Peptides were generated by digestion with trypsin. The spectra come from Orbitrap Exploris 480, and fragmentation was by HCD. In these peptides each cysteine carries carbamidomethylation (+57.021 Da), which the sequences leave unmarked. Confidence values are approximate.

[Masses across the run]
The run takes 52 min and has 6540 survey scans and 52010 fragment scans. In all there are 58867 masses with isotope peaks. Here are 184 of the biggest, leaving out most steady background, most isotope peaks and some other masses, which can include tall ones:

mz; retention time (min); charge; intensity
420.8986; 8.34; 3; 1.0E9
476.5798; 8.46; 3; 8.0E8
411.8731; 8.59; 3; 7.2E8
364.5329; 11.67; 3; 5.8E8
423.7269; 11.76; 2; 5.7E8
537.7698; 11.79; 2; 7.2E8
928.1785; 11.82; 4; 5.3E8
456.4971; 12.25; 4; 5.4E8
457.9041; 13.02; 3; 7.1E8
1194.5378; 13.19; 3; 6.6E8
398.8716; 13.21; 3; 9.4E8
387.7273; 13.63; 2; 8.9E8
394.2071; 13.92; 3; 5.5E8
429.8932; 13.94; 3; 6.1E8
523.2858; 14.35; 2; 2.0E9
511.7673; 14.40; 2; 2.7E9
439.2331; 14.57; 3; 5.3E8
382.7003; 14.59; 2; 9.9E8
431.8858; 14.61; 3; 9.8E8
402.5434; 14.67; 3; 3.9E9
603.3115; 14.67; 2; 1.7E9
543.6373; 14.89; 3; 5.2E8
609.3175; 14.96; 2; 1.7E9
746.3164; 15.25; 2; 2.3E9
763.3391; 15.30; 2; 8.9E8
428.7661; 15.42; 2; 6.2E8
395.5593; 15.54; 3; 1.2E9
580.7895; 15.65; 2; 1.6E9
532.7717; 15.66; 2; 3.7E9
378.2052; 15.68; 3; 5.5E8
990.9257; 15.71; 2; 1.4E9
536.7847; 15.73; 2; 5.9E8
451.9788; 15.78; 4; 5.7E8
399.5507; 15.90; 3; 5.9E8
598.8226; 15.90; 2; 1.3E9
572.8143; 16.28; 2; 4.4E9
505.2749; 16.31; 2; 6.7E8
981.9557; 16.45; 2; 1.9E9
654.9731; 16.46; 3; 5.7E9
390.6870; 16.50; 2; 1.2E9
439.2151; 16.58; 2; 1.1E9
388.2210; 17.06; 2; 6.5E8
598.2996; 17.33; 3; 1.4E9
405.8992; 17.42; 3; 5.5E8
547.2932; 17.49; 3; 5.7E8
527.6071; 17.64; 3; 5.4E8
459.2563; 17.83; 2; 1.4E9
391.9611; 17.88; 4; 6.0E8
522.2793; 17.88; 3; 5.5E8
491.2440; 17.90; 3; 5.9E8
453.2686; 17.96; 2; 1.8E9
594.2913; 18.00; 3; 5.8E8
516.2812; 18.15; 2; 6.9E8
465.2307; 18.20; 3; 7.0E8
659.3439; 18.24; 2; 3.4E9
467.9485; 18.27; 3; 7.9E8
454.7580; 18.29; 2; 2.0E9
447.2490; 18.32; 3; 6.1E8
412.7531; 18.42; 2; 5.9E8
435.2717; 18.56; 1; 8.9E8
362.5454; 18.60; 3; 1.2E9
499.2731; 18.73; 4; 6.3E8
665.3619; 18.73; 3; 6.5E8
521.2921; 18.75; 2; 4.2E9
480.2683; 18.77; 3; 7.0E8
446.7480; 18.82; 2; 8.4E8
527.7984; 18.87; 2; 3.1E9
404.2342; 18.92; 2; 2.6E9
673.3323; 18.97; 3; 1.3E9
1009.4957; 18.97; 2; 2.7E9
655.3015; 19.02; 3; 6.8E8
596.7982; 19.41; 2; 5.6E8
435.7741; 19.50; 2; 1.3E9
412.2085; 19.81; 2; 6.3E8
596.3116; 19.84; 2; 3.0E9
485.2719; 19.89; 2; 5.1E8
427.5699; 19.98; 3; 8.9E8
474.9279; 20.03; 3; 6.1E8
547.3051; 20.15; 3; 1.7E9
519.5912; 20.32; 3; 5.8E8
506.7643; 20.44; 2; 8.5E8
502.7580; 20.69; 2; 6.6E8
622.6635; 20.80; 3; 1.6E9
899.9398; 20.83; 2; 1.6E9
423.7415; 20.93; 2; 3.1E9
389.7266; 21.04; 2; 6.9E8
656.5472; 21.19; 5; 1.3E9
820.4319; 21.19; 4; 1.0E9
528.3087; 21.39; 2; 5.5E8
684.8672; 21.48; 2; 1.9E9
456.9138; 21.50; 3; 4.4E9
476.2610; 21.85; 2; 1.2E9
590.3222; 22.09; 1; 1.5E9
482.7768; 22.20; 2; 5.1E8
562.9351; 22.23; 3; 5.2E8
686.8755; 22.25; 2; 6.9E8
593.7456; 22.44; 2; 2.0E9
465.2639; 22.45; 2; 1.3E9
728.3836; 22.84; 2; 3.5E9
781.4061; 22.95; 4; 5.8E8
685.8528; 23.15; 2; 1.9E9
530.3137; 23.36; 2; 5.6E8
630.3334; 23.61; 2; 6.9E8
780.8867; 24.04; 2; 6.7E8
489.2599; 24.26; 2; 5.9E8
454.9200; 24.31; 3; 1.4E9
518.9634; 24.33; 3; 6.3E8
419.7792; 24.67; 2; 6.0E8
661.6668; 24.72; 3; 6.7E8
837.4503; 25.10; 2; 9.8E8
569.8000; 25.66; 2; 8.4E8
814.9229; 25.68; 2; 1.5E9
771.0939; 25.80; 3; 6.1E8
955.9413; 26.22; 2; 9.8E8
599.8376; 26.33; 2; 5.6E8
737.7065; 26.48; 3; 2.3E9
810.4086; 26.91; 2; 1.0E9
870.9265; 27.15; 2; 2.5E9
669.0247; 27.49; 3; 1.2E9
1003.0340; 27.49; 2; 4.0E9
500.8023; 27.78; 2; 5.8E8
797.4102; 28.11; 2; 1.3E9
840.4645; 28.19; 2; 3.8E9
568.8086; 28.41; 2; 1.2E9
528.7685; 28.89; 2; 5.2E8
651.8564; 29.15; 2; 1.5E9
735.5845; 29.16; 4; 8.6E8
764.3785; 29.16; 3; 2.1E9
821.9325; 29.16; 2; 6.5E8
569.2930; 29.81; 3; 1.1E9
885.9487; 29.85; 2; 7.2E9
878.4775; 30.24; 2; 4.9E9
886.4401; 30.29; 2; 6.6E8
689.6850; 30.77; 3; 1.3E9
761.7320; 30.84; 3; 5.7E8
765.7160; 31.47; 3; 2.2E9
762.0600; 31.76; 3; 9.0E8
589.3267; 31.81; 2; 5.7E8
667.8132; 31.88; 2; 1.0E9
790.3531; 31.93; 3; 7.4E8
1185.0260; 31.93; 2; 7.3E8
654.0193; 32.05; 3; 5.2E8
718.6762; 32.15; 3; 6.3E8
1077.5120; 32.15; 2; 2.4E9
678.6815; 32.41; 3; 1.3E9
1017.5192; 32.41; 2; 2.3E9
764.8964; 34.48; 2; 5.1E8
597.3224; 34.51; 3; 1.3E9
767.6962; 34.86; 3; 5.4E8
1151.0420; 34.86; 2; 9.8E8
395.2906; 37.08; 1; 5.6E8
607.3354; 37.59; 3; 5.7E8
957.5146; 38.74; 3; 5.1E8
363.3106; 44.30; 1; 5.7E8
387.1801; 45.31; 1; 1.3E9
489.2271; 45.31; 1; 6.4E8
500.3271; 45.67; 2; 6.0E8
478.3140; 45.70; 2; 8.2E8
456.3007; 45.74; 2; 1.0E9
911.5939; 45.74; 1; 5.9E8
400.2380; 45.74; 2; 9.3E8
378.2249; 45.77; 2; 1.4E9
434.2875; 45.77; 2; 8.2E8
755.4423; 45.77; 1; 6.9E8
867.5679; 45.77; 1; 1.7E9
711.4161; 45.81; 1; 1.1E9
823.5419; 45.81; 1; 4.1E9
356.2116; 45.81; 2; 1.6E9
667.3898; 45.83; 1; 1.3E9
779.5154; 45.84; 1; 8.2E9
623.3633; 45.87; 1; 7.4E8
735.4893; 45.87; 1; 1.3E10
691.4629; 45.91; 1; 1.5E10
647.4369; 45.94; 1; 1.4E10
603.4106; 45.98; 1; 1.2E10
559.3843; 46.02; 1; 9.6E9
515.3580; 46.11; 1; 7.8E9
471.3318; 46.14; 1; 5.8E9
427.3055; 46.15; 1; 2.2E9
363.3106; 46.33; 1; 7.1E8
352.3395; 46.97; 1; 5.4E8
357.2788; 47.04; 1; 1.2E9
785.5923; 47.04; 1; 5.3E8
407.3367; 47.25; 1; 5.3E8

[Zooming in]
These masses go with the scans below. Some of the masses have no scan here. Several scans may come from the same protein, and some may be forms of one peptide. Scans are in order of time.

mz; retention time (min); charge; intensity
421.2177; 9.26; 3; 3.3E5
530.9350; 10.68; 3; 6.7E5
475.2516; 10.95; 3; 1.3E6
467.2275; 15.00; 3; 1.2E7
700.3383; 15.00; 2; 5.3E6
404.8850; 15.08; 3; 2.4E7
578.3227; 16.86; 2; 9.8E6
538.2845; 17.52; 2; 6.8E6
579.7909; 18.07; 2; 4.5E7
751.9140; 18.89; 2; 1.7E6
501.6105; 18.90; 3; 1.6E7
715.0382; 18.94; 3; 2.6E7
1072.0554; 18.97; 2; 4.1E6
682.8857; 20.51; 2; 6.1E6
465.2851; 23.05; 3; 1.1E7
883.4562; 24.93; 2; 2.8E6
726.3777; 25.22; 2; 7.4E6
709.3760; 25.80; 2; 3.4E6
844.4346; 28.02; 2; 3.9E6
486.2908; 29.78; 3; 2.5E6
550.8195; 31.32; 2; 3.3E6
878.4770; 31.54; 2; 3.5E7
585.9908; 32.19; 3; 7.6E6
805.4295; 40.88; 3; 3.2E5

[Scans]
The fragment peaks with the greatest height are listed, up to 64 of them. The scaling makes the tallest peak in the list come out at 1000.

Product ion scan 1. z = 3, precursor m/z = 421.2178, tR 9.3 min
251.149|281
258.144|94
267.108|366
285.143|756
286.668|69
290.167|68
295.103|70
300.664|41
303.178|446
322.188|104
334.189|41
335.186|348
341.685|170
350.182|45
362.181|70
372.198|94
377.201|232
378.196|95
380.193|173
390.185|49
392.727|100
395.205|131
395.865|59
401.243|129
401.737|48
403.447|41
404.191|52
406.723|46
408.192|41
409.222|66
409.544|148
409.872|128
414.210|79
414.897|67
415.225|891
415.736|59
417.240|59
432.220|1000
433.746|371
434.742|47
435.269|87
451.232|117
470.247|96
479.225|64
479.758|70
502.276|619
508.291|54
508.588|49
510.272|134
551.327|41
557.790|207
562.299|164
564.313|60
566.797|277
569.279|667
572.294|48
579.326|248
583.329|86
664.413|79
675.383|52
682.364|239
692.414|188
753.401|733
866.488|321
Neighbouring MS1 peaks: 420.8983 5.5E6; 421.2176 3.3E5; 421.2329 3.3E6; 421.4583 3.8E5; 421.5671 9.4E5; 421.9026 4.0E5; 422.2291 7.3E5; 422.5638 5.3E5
What each peak is: y4 470.247, y5 583.329, y7++ 417.240, y9++ 510.272
Match: NQADHLIHGTR
Assignment confidence: 0.45
Likely also present: KEHIAIHEAGR (3+), giving b2 258.144, y3 303.178, b3 395.205, y4 432.220, b4 508.291, y5 569.279, b5 579.326, y6 682.364, y7 753.401, y8 866.488

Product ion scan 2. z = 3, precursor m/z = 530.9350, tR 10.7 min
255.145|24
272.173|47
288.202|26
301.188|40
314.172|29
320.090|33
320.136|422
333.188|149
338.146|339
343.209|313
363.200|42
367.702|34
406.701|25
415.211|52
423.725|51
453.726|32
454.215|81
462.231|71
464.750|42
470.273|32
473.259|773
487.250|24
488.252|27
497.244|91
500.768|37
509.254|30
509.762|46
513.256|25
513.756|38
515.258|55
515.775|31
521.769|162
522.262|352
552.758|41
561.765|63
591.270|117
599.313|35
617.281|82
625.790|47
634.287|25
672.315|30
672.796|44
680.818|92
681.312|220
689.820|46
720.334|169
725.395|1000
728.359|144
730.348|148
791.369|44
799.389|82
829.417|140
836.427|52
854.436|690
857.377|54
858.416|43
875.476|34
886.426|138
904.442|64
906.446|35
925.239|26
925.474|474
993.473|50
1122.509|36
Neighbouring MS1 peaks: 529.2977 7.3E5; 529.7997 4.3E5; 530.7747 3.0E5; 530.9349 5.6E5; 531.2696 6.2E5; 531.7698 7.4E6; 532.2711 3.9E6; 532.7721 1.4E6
What each peak is: y2 288.202, y6++ 367.702, y8 906.446, y8++ 453.726, y9 993.473, y9++ 497.244, y10 1122.509, y10++ 561.765, y11++ 625.790, y12++ 689.820, y10-H2O++ 552.758, y11-NH3++ 617.281, y12-H2O++ 680.818, y12-NH3++ 681.312, y13-H2O++ 730.348
Match: LVQQESGDCTGKLR
Assignment confidence: 0.90
Likely also present: ADEQRDAAVM(+15.99)DAPGK (3+), giving y3 301.188, y5 487.250, y6 634.287, b8 857.377

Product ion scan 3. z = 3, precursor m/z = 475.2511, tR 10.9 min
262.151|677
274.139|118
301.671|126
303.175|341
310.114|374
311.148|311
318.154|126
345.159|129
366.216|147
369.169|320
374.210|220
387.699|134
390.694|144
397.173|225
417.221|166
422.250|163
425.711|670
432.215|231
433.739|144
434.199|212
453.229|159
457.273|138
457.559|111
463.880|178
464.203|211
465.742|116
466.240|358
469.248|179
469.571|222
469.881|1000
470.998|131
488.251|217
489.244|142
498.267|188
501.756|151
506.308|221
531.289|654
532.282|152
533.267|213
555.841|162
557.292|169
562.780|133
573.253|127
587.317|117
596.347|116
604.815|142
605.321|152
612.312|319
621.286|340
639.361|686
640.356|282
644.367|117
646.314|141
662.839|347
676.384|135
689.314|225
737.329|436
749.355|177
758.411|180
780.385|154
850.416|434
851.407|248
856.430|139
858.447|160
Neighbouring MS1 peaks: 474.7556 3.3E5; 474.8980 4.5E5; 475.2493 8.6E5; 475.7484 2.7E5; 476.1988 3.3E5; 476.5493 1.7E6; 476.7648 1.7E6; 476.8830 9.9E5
What each peak is: y2 303.175, y3 432.215, y4 531.289, y5 644.367, y6 758.411, y7++ 453.229, y8++ 501.756, b4 422.250, b7 780.385, b7++ 390.694, b9-NH3++ 488.251, p-H2O+++ 469.248, p-NH3+++ 469.571
Match: KGHVPM(+15.99)NIVEQR
Assignment confidence: 0.90

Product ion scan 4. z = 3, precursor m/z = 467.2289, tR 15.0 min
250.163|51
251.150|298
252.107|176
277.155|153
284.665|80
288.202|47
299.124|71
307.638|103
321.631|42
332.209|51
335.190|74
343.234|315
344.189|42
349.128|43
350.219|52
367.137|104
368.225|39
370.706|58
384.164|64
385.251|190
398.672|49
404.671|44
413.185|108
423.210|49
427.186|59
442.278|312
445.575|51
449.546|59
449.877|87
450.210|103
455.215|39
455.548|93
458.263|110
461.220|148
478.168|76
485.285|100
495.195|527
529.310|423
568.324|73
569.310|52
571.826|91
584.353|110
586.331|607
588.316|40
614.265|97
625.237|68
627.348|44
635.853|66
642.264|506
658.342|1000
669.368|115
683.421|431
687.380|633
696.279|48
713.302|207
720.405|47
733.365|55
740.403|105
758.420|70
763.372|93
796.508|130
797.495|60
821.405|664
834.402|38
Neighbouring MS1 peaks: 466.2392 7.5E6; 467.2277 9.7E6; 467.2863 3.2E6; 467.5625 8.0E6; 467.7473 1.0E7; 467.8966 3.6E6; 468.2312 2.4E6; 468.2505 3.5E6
What each peak is: y2 288.202, y3 385.251, y4 442.278, y5 529.310, y6 586.331, y7 687.380, y7++ 344.189, y8 758.420, b2 252.107, b3 367.137, b4 495.195, b5 642.264, b5++ 321.631, b6 713.302, y3-NH3 368.225, y6-H2O 568.324, y6-NH3 569.310, y6-H2O++ 284.665, y7-H2O 669.368, y7-H2O++ 335.190, y8-H2O 740.403, y8-H2O++ 370.706, b3-H2O 349.128, b4-NH3 478.168, b5-NH3 625.237, b6-NH3 696.279, b7-H2O++ 398.672, b8-H2O++ 427.186, a5 614.265, p-H2O+++ 461.220
Match: NHDQFATGSGPLR
Assignment confidence: 0.99
Likely also present: HLVVPVNR (2+), giving b2 251.150, b3 350.219, y4 485.285, y5 584.353, y6 683.421, y7 796.508

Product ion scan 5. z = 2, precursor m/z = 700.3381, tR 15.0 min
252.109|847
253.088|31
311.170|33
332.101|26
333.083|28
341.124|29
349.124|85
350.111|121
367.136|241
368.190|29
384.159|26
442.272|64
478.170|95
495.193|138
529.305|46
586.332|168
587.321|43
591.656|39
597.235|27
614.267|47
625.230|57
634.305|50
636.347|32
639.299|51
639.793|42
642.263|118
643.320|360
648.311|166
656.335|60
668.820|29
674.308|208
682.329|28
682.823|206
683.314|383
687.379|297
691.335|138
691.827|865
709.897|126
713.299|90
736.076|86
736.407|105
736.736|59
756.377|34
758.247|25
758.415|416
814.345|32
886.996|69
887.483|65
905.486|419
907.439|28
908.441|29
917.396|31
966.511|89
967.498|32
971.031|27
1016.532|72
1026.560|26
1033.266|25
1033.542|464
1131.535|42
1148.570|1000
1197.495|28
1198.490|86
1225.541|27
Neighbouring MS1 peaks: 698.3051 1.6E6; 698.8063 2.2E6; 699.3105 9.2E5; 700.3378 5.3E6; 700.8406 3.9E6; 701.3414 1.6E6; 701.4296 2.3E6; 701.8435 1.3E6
Same neutral mass as scan 4, in a different charge state and at about the same time. Shared peaks include scan 4's b4, b5, b6, y4, y5, y6, y7 and y8.
What each peak is: y4 442.272, y5 529.305, y6 586.332, y7 687.379, y8 758.415, y9 905.486, y10 1033.542, y11 1148.570, y12++ 643.320, b2 252.109, b3 367.136, b4 495.193, b5 642.263, b6 713.299, b7 814.345, y9-H2O 887.483, y11-NH3 1131.535, y12-H2O++ 634.305, b3-H2O 349.124, b3-NH3 350.111, b4-NH3 478.170, b5-NH3 625.230, a5 614.267, p-H2O++ 691.335, p-NH3++ 691.827
Match: NHDQFATGSGPLR
Assignment confidence: 0.99

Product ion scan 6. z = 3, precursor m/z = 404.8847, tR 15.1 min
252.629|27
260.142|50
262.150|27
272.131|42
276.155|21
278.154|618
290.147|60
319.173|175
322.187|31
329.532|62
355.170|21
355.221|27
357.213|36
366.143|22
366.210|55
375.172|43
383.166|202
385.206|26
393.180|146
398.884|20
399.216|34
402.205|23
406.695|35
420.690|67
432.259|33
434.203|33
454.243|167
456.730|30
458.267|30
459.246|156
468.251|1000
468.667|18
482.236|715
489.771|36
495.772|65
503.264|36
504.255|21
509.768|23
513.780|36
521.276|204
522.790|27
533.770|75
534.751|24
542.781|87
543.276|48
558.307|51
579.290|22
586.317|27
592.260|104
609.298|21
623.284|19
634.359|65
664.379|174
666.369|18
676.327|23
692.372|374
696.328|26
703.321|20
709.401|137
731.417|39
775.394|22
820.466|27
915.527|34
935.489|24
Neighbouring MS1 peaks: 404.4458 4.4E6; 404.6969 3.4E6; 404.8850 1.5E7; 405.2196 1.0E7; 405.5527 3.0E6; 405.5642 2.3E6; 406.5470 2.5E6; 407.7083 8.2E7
What each peak is: y5 521.276, y6 634.359, b5 579.290, b5++ 290.147, b6 692.372, b10++ 533.770, y5-NH3++ 252.629, a6 664.379, p-H2O+++ 398.884
Match: HNVDILVGAM(+15.99)K
Assignment confidence: 0.80
Likely also present: RDWSGTHVEDLGSR (4+), giving y2 262.150, y3 319.173, y4 432.259, y6 676.327, y7 775.394

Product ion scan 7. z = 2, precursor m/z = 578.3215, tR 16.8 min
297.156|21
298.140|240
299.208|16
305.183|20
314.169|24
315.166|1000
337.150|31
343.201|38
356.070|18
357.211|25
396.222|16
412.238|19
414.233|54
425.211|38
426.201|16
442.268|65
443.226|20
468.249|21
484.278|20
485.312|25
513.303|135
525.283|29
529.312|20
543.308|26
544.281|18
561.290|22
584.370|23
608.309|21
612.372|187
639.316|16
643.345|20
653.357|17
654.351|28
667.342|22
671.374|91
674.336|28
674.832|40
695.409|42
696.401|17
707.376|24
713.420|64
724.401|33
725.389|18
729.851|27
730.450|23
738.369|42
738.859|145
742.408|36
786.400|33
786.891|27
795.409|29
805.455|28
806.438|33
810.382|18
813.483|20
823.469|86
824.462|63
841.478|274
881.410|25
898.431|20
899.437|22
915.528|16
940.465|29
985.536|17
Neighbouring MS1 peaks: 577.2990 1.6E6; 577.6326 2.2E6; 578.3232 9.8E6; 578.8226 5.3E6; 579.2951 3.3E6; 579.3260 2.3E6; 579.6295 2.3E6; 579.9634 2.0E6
What each peak is: no ion series assigned
Match: none found

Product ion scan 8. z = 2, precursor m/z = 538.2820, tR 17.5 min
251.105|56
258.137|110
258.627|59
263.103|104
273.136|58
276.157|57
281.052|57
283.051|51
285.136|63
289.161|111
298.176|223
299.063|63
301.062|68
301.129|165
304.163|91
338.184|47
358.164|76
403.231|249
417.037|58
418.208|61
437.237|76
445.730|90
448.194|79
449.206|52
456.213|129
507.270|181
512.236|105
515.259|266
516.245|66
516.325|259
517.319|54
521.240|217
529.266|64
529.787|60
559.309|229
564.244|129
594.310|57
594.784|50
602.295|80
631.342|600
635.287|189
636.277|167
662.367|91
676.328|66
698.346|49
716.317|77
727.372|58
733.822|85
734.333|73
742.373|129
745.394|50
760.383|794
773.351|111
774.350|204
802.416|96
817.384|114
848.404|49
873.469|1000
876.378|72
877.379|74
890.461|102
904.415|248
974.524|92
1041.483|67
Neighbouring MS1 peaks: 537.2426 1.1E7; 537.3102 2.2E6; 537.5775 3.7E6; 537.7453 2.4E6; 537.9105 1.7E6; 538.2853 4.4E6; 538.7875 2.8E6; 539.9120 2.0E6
What each peak is: y4 403.231, y6 631.342, y7 760.383, y8 873.469, y8++ 437.237, y9 974.524, y7-H2O 742.373, b3-H2O 298.176, internal LED 358.164
Match: TTLEDLGQAK
Assignment confidence: 0.90
Likely also present: FDYFHSTNSPENR (3+), giving b2 263.103, y2 289.161, y3 418.208, y4 515.259, y7 817.384, y8 904.415

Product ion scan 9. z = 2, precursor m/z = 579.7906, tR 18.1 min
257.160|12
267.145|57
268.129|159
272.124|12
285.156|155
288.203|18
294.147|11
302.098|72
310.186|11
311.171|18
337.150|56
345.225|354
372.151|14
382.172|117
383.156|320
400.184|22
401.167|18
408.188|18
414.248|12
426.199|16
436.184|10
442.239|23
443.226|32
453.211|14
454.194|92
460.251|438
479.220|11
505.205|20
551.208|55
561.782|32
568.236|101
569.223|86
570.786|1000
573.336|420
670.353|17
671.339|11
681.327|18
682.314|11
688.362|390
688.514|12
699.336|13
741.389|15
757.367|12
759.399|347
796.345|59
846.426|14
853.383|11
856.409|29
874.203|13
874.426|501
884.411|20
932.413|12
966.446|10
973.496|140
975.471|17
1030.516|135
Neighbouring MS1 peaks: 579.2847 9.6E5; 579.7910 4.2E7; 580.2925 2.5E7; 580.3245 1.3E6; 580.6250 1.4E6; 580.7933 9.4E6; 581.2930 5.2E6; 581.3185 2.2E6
What each peak is: y6 688.362, y7 759.399, y8 874.426, b3 285.156, b4 400.184, y6-H2O 670.353, y6-NH3 671.339, y7-H2O 741.389, y8-H2O 856.409, b3-H2O 267.145, b3-NH3 268.129, b4-H2O 382.172, b4-NH3 383.156, b5-H2O 453.211, b5-NH3 454.194, b6-NH3 568.236, a3 257.160, p-H2O++ 570.786, internal DANA 372.151
Match: NGIDANAENIK
Assignment confidence: 0.90

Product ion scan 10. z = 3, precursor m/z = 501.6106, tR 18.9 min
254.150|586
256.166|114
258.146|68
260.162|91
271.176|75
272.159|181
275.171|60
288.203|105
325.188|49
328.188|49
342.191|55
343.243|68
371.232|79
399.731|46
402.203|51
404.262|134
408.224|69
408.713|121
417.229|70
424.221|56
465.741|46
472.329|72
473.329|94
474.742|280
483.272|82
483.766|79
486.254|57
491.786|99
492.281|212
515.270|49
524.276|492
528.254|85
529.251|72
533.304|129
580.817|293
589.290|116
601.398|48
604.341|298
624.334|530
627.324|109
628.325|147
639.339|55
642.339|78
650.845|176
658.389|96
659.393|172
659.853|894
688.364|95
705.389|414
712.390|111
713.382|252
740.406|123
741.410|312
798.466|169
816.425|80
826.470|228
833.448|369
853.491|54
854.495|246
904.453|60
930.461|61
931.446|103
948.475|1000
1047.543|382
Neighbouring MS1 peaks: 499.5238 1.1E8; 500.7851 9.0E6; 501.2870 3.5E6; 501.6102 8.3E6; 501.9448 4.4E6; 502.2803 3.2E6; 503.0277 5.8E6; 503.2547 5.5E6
What each peak is: y3 404.262, y4 533.304, y5 604.341, y6 705.389, y7 833.448, y7++ 417.229, y8 948.475, y8++ 474.742, y9 1047.543, y9++ 524.276, y10++ 580.817, y11++ 624.334, y12++ 659.853, b3 256.166, y6-NH3 688.364, y7-NH3 816.425, y7-H2O++ 408.224, y7-NH3++ 408.713, y8-H2O 930.461, y8-NH3 931.446, y8-H2O++ 465.741, y9-H2O++ 515.270, y12-H2O++ 650.845, b4-H2O 325.188, internal LAS-H2O 254.150, internal LAS 272.159, internal LVD 328.188, internal ASLV 371.232
Match: ALASLVDQTAETKR
Assignment confidence: 0.99

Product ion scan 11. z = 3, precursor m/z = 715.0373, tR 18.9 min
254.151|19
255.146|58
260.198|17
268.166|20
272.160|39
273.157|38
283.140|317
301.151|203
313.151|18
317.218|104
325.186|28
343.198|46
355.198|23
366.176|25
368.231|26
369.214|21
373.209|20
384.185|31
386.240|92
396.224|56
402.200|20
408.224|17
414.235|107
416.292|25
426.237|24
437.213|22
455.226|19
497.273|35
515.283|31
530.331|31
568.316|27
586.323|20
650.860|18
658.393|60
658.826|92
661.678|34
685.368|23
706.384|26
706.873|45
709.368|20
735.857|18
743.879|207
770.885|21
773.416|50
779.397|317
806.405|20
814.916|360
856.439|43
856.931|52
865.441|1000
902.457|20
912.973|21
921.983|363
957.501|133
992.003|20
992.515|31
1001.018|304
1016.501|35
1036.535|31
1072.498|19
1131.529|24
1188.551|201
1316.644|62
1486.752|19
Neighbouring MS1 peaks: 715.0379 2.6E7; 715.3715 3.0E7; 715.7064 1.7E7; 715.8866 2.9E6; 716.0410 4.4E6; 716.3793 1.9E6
What each peak is: y2 260.198, y3 317.218, y4 416.292, y5 530.331, y6 658.393, y7 773.416, y8 902.457, y9 1016.501, y10 1131.529, y11 1188.551, y12 1316.644, y12++ 658.826, y14 1486.752, y14++ 743.879, y15++ 779.397, y16++ 814.916, y17++ 865.441, y18++ 921.983, y19++ 957.501, y20++ 1001.018, y21++ 1036.535, b4 301.151, b5 414.235, b6 515.283, b7 586.323, y15-NH3++ 770.885, y16-NH3++ 806.405, y17-H2O++ 856.439, y17-NH3++ 856.931, y18-H2O++ 912.973, y20-H2O++ 992.003, b4-H2O 283.140, b5-H2O 396.224, b6-H2O 497.273, a4 273.157, a5 386.240, p-NH3+++ 709.368, internal SAI-H2O 254.151, internal SAI 272.160, internal ASAI 343.198, internal SAIT 373.209
Match: AASAITAAGLKGDNEDQNVGIK
Assignment confidence: 0.99

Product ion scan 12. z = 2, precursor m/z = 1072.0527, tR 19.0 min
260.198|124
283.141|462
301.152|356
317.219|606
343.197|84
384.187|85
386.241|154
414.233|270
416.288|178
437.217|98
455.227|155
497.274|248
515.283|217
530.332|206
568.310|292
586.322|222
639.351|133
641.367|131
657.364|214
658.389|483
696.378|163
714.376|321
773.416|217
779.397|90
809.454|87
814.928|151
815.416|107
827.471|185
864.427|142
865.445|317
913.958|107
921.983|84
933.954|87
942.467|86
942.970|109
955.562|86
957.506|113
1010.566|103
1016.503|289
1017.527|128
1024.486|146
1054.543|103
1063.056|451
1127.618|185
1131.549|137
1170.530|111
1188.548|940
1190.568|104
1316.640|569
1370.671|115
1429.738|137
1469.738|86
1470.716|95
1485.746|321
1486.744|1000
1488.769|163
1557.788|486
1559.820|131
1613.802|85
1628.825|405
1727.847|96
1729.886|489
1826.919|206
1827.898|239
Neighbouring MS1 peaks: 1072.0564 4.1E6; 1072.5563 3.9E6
The same neutral mass as scan 11, in a different charge state and at about the same time. Shared peaks include that scan's y11, y12, y14, y15++, y16++, y17++, y18++ and y19++.
What each peak is: y2 260.198, y3 317.219, y4 416.288, y5 530.332, y6 658.389, y7 773.416, y9 1016.503, y10 1131.549, y11 1188.548, y12 1316.640, y13 1429.738, y14 1486.744, y15 1557.788, y15++ 779.397, y16 1628.825, y16++ 814.928, y17 1729.886, y17++ 865.445, y18++ 921.983, y19++ 957.506, b4 301.152, b5 414.233, b6 515.283, b7 586.322, b8 657.364, b9 714.376, b10 827.471, b11 955.562, b13 1127.618, b15 1370.671, b16 1485.746, b17 1613.802, b18 1727.847, b18++ 864.427, b19 1826.919, b19++ 913.958, b20++ 942.467, y6-NH3 641.367, y11-H2O 1170.530, y14-NH3 1469.738, b4-H2O 283.141, b6-H2O 497.274, b7-H2O 568.310, b8-H2O 639.351, b9-H2O 696.378, b10-H2O 809.454, b20-NH3++ 933.954, a5 386.241, p-H2O++ 1063.056, internal ASAI 343.197, b20++ isotope 942.970
Match: AASAITAAGLKGDNEDQNVGIK
Assignment confidence: 0.99

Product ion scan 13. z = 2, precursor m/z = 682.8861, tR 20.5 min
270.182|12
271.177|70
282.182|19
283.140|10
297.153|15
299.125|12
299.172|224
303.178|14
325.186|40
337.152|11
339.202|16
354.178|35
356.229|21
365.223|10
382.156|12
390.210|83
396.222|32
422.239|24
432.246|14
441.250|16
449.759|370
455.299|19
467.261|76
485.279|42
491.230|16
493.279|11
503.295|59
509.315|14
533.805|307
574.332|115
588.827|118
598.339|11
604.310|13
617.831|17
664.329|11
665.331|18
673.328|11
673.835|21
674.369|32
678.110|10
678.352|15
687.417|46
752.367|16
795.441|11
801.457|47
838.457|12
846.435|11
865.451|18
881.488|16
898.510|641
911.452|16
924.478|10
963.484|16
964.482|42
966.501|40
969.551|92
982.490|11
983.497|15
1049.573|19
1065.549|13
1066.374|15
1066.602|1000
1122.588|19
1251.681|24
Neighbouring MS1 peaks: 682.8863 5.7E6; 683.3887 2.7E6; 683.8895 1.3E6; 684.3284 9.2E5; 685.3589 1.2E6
What each peak is: y2 303.178, y3 390.210, y4 503.295, y5 574.332, y6 687.417, y7 801.457, y8 898.510, y8++ 449.759, y9 969.551, y9++ 485.279, y10 1066.602, y10++ 533.805, y12 1251.681, b3 299.172, b4 396.222, b5 467.261, b7 678.352, y8-NH3 881.488, y8-NH3++ 441.250, y10-NH3 1049.573, y11-H2O++ 588.827, y12-NH3++ 617.831, a3 271.177, p-NH3++ 674.369, internal GQP 283.140, internal PNL 325.186, internal GQPA 354.178, internal PAPNL 493.279
Match: IGQPAPNLALSQR
Assignment confidence: 0.99

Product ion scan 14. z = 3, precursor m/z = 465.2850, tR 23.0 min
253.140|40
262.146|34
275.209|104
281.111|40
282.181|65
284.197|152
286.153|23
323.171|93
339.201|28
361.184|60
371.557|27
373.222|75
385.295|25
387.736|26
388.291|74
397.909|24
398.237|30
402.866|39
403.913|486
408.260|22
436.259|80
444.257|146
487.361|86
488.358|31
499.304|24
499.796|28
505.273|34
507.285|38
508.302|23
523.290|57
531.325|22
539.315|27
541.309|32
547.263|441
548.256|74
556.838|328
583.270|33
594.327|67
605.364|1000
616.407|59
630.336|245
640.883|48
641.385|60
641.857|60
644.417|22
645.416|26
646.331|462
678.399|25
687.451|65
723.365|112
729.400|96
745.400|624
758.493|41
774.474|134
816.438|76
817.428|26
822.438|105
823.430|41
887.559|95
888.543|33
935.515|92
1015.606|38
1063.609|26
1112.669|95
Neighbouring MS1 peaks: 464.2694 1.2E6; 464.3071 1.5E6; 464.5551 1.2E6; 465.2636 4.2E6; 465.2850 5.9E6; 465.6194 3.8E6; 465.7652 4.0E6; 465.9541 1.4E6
What each peak is: y2 275.209, y3 388.291, y4 487.361, y5 616.407, y6 687.451, y7 774.474, y7++ 387.736, y8 887.559, y9 1015.606, y9++ 508.302, y10 1112.669, y10++ 556.838, y11++ 605.364, y11+++ 403.913, y12++ 640.883, b3 282.181, b5 507.285, y9-H2O++ 499.304, y9-NH3++ 499.796, internal PPQ 323.171, internal PQI 339.201, internal PPQI 436.259, internal PPQIS 523.290, internal PPQISA 594.327, y12++ isotope 641.385
Match: IAPPQISAEVLKK
Assignment confidence: 0.99
Likely also present: LSVWAPTR (2+), giving y3 373.222, y4 444.257, y5 630.336, y6 729.400, y7 816.438

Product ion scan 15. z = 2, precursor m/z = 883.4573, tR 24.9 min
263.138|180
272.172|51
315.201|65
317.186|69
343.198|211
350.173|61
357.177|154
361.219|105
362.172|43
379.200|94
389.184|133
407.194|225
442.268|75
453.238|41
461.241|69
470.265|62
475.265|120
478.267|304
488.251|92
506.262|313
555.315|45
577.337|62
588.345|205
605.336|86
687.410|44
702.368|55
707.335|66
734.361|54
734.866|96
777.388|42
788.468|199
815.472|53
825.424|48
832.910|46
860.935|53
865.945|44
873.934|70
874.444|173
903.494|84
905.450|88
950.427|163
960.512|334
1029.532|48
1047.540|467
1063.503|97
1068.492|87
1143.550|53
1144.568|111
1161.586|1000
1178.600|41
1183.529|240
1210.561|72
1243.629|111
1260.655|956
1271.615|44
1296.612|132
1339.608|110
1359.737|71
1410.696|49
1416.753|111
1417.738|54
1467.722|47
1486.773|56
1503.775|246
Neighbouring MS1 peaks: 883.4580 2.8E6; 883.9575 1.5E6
What each peak is: y3 361.219, y4 475.265, y5 588.345, y6 687.410, y7 788.468, y8 903.494, y9 960.512, y10 1047.540, y11 1161.586, y12 1260.655, y13 1359.737, y14 1416.753, y15 1503.775, b2 263.138, b3 350.173, b4 407.194, b5 506.262, b6 605.336, y10-H2O 1029.532, y11-NH3 1144.568, y12-NH3 1243.629, y15-NH3 1486.773, y16-NH3++ 825.424, b4-H2O 389.184, b5-H2O 488.251, a4 379.200, a5 478.267, a6 577.337, p-H2O++ 874.444, internal SGVV 343.198
Match: VYSGVVNSGDTVLNSVR
Assignment confidence: 0.99

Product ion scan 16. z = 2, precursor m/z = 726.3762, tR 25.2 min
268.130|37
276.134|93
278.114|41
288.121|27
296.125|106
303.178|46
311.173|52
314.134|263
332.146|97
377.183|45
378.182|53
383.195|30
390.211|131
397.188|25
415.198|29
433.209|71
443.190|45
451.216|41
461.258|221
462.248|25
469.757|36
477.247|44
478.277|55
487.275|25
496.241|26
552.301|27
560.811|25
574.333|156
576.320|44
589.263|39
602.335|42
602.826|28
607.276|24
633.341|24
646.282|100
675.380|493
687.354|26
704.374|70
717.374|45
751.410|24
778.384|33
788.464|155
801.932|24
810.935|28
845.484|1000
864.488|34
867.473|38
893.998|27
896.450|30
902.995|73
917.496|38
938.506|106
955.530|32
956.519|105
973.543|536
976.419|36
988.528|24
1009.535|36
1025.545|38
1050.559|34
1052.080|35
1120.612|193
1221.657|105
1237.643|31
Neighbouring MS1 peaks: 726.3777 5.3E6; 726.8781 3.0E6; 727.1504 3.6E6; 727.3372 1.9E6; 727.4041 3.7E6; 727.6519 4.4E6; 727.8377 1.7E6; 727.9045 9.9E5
What each peak is: y3 303.178, y4 390.211, y6 574.333, y7 675.380, y8 788.464, y9 845.484, y10 973.543, y10++ 487.275, y11 1120.612, y11++ 560.811, y12 1221.657, b3 332.146, b5 607.276, y10-H2O 955.530, y10-NH3 956.519, y11-NH3++ 552.301, y12-NH3++ 602.826, b3-H2O 314.134, b5-H2O 589.263, b6-H2O 646.282, p-H2O++ 717.374, internal FQ 276.134, internal TFQ 377.183
Match: ETTFQGLTIASGAR
Assignment confidence: 0.99

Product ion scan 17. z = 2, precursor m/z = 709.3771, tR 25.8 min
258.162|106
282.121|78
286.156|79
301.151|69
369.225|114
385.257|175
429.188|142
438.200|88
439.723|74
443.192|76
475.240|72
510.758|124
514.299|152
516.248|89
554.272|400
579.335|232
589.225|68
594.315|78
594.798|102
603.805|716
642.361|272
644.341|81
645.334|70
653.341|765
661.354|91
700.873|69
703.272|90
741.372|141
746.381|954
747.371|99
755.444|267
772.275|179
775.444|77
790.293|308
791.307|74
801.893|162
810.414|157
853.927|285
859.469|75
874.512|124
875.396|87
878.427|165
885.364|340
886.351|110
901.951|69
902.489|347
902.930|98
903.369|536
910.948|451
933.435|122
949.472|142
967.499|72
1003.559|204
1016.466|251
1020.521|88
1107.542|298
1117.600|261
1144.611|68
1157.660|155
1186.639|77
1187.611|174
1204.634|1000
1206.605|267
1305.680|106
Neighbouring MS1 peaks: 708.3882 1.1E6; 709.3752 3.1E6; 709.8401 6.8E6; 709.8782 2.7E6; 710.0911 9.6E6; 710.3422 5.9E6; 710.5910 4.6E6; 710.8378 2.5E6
What each peak is: y3 385.257, y4 514.299, y5 642.361, y6 755.444, y8 1003.559, y9 1117.600, y10 1204.634, b3 301.151, b5 516.248, y10-NH3 1187.611, b9-NH3 1016.466
Match: NVSNTFLQEPLR
Assignment confidence: 0.99

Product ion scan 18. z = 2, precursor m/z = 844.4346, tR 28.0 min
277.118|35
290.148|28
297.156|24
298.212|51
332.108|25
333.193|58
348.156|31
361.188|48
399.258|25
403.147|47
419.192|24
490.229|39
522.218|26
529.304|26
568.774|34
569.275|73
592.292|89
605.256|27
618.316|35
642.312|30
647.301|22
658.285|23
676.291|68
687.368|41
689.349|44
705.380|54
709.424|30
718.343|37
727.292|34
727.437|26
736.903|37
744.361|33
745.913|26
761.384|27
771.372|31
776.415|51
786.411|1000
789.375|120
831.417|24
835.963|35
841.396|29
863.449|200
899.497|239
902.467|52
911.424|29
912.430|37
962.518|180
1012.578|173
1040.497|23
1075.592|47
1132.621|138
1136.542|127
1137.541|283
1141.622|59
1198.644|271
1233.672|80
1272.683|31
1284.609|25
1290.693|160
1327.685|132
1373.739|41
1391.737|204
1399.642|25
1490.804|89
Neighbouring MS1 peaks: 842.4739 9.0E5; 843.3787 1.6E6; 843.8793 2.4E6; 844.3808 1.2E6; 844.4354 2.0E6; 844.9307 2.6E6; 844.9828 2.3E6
What each peak is: no ion series assigned
Match: no confident match

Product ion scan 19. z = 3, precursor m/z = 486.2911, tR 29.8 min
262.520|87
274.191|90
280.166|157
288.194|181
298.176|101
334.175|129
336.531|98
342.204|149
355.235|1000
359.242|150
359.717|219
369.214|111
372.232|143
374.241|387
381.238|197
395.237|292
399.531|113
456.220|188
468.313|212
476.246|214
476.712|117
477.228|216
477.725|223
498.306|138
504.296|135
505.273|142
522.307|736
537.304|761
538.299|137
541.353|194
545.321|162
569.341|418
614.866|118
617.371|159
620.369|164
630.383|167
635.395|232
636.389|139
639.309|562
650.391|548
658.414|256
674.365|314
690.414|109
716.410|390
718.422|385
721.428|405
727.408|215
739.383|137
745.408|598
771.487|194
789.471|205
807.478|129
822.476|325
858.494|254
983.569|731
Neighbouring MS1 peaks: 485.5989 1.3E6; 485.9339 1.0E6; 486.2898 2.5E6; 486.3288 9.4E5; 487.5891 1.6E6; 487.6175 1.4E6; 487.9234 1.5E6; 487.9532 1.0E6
What each peak is: y4 374.241, y5 537.304, y6 650.391, y7 721.428, y8 822.476, b5 522.307, b6 635.395, b8 807.478, b5-H2O 504.296, b7-H2O 718.422, b7-H2O++ 359.717, b8-H2O 789.471, b8-H2O++ 395.237
Match: HTVIALTAIYGIGK
Assignment confidence: 0.90

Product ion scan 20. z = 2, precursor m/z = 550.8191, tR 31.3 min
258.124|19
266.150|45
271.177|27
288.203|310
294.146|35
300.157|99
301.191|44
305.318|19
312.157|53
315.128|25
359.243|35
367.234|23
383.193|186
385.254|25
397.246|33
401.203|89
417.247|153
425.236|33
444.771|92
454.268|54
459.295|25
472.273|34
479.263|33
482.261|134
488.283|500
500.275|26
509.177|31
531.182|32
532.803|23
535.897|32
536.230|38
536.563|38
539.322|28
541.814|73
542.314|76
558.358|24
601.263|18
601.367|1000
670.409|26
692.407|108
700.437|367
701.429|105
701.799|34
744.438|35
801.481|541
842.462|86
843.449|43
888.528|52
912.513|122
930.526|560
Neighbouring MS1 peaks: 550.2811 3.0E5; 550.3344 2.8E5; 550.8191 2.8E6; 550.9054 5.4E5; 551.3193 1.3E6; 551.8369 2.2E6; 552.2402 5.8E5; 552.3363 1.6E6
What each peak is: y2 288.203, y3 417.247, y4 488.283, y5 601.367, y5++ 301.191, y6 700.437, y7 801.481, y8 930.526, b3 300.157, b4 401.203, b5 500.275, y2-NH3 271.177, y8-H2O 912.513, b4-H2O 383.193, b5-H2O 482.261, p-H2O++ 541.814, p-H2O++ isotope 542.314
Match: GIETVLAEIR
Assignment confidence: 0.99

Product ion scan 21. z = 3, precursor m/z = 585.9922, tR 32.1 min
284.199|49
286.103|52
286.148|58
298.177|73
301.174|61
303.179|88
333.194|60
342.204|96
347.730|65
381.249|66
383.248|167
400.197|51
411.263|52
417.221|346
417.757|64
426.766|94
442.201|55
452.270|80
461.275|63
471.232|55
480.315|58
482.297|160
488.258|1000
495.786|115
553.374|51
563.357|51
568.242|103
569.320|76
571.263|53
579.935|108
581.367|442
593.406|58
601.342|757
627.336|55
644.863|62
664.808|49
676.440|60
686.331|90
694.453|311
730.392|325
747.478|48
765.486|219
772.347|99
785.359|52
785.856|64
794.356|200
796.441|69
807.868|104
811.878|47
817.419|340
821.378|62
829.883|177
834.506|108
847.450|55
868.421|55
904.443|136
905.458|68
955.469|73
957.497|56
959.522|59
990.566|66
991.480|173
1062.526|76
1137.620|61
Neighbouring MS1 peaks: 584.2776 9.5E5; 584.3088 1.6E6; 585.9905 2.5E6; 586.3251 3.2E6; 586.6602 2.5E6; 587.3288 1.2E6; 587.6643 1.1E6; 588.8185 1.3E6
What each peak is: y2 303.179, y3 417.221, y4 488.258, y5 601.342, y5++ 301.174, y6 730.392, y7 817.419, y8 904.443, y9 991.480, y10 1062.526, b3 298.177, b4 411.263, b5 482.297, b6 581.367, b7 694.453, b8 765.486, y2-NH3 286.148, y3-NH3 400.197, y4-NH3 471.232, b6-H2O 563.357, b7-H2O 676.440, b8-H2O 747.478, b9-H2O 834.506, b12-H2O 1137.620, a6 553.374, internal VLA 284.199, internal PVLA 381.249, internal PVLAVL 593.406
Match: TPVLAVLASSSEIANQR
Assignment confidence: 0.99

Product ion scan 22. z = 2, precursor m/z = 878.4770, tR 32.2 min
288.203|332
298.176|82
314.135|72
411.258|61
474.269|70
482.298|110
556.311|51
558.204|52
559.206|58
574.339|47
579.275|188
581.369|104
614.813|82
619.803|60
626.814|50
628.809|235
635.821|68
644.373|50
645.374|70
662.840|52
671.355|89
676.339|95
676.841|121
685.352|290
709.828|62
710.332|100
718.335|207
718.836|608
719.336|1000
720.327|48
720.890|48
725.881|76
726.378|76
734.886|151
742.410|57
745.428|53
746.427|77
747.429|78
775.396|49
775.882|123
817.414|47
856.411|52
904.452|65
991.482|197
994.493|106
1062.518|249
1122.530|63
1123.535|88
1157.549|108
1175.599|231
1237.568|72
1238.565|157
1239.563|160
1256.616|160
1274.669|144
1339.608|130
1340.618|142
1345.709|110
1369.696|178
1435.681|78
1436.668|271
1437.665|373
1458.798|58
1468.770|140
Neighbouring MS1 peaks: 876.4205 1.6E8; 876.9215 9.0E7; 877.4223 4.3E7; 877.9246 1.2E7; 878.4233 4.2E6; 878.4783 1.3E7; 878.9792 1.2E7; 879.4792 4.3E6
Same neutral mass as scan 21, in a different charge state and at about the same time. Recurring here: that scan's b3, b4, b5, b6, y7, y8, y9 and y10.
What each peak is: y7 817.414, y8 904.452, y9 991.482, y10 1062.518, y11 1175.599, y12 1274.669, y13 1345.709, y14 1458.798, b3 298.176, b4 411.258, b5 482.298, b6 581.369, y14-H2O++ 720.890
Match: TPVLAVLASSSEIANQR
Assignment confidence: 0.90
Likely also present: VKEAQSVNEGDVLVVLG (2+), giving b5 556.311, b7 742.410, b11 1157.549, b12 1256.616, b13 1369.696, b14 1468.770

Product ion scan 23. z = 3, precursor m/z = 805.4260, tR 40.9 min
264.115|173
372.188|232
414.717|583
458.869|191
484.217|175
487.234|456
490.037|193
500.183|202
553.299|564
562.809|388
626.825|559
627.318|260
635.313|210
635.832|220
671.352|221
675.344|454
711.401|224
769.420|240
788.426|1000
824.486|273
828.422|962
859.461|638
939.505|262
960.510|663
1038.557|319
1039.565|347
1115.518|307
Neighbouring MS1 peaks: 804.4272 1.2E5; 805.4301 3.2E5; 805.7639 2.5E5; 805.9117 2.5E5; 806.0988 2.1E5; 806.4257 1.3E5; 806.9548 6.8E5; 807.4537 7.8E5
What each peak is: y6 675.344, y7 788.426, y8 859.461, y9 960.510, b8 711.401, b9 824.486, b10 939.505
Match: LPSGGSIVIDTTEALTAIDINSAR
Assignment confidence: 0.90

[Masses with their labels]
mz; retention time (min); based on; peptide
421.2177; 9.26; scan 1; NQADHLIHGTR (only a guess)
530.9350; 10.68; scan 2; LVQQESGDCTGKLR
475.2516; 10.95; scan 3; KGHVPM(+15.99)NIVEQR
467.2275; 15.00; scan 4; NHDQFATGSGPLR
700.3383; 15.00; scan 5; NHDQFATGSGPLR
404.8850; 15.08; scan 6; HNVDILVGAM(+15.99)K (uncertain)
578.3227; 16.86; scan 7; unknown
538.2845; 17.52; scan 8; TTLEDLGQAK
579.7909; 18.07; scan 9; NGIDANAENIK
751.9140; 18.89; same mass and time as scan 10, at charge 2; ALASLVDQTAETKR
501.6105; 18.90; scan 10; ALASLVDQTAETKR
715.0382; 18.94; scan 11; AASAITAAGLKGDNEDQNVGIK
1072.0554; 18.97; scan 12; AASAITAAGLKGDNEDQNVGIK
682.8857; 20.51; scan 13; IGQPAPNLALSQR
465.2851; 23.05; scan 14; IAPPQISAEVLKK
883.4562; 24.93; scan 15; VYSGVVNSGDTVLNSVR
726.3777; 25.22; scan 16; ETTFQGLTIASGAR
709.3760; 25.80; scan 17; NVSNTFLQEPLR
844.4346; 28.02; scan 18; unknown
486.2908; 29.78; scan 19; HTVIALTAIYGIGK
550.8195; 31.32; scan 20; GIETVLAEIR
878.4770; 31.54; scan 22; TPVLAVLASSSEIANQR
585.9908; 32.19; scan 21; TPVLAVLASSSEIANQR
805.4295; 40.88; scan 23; LPSGGSIVIDTTEALTAIDINSAR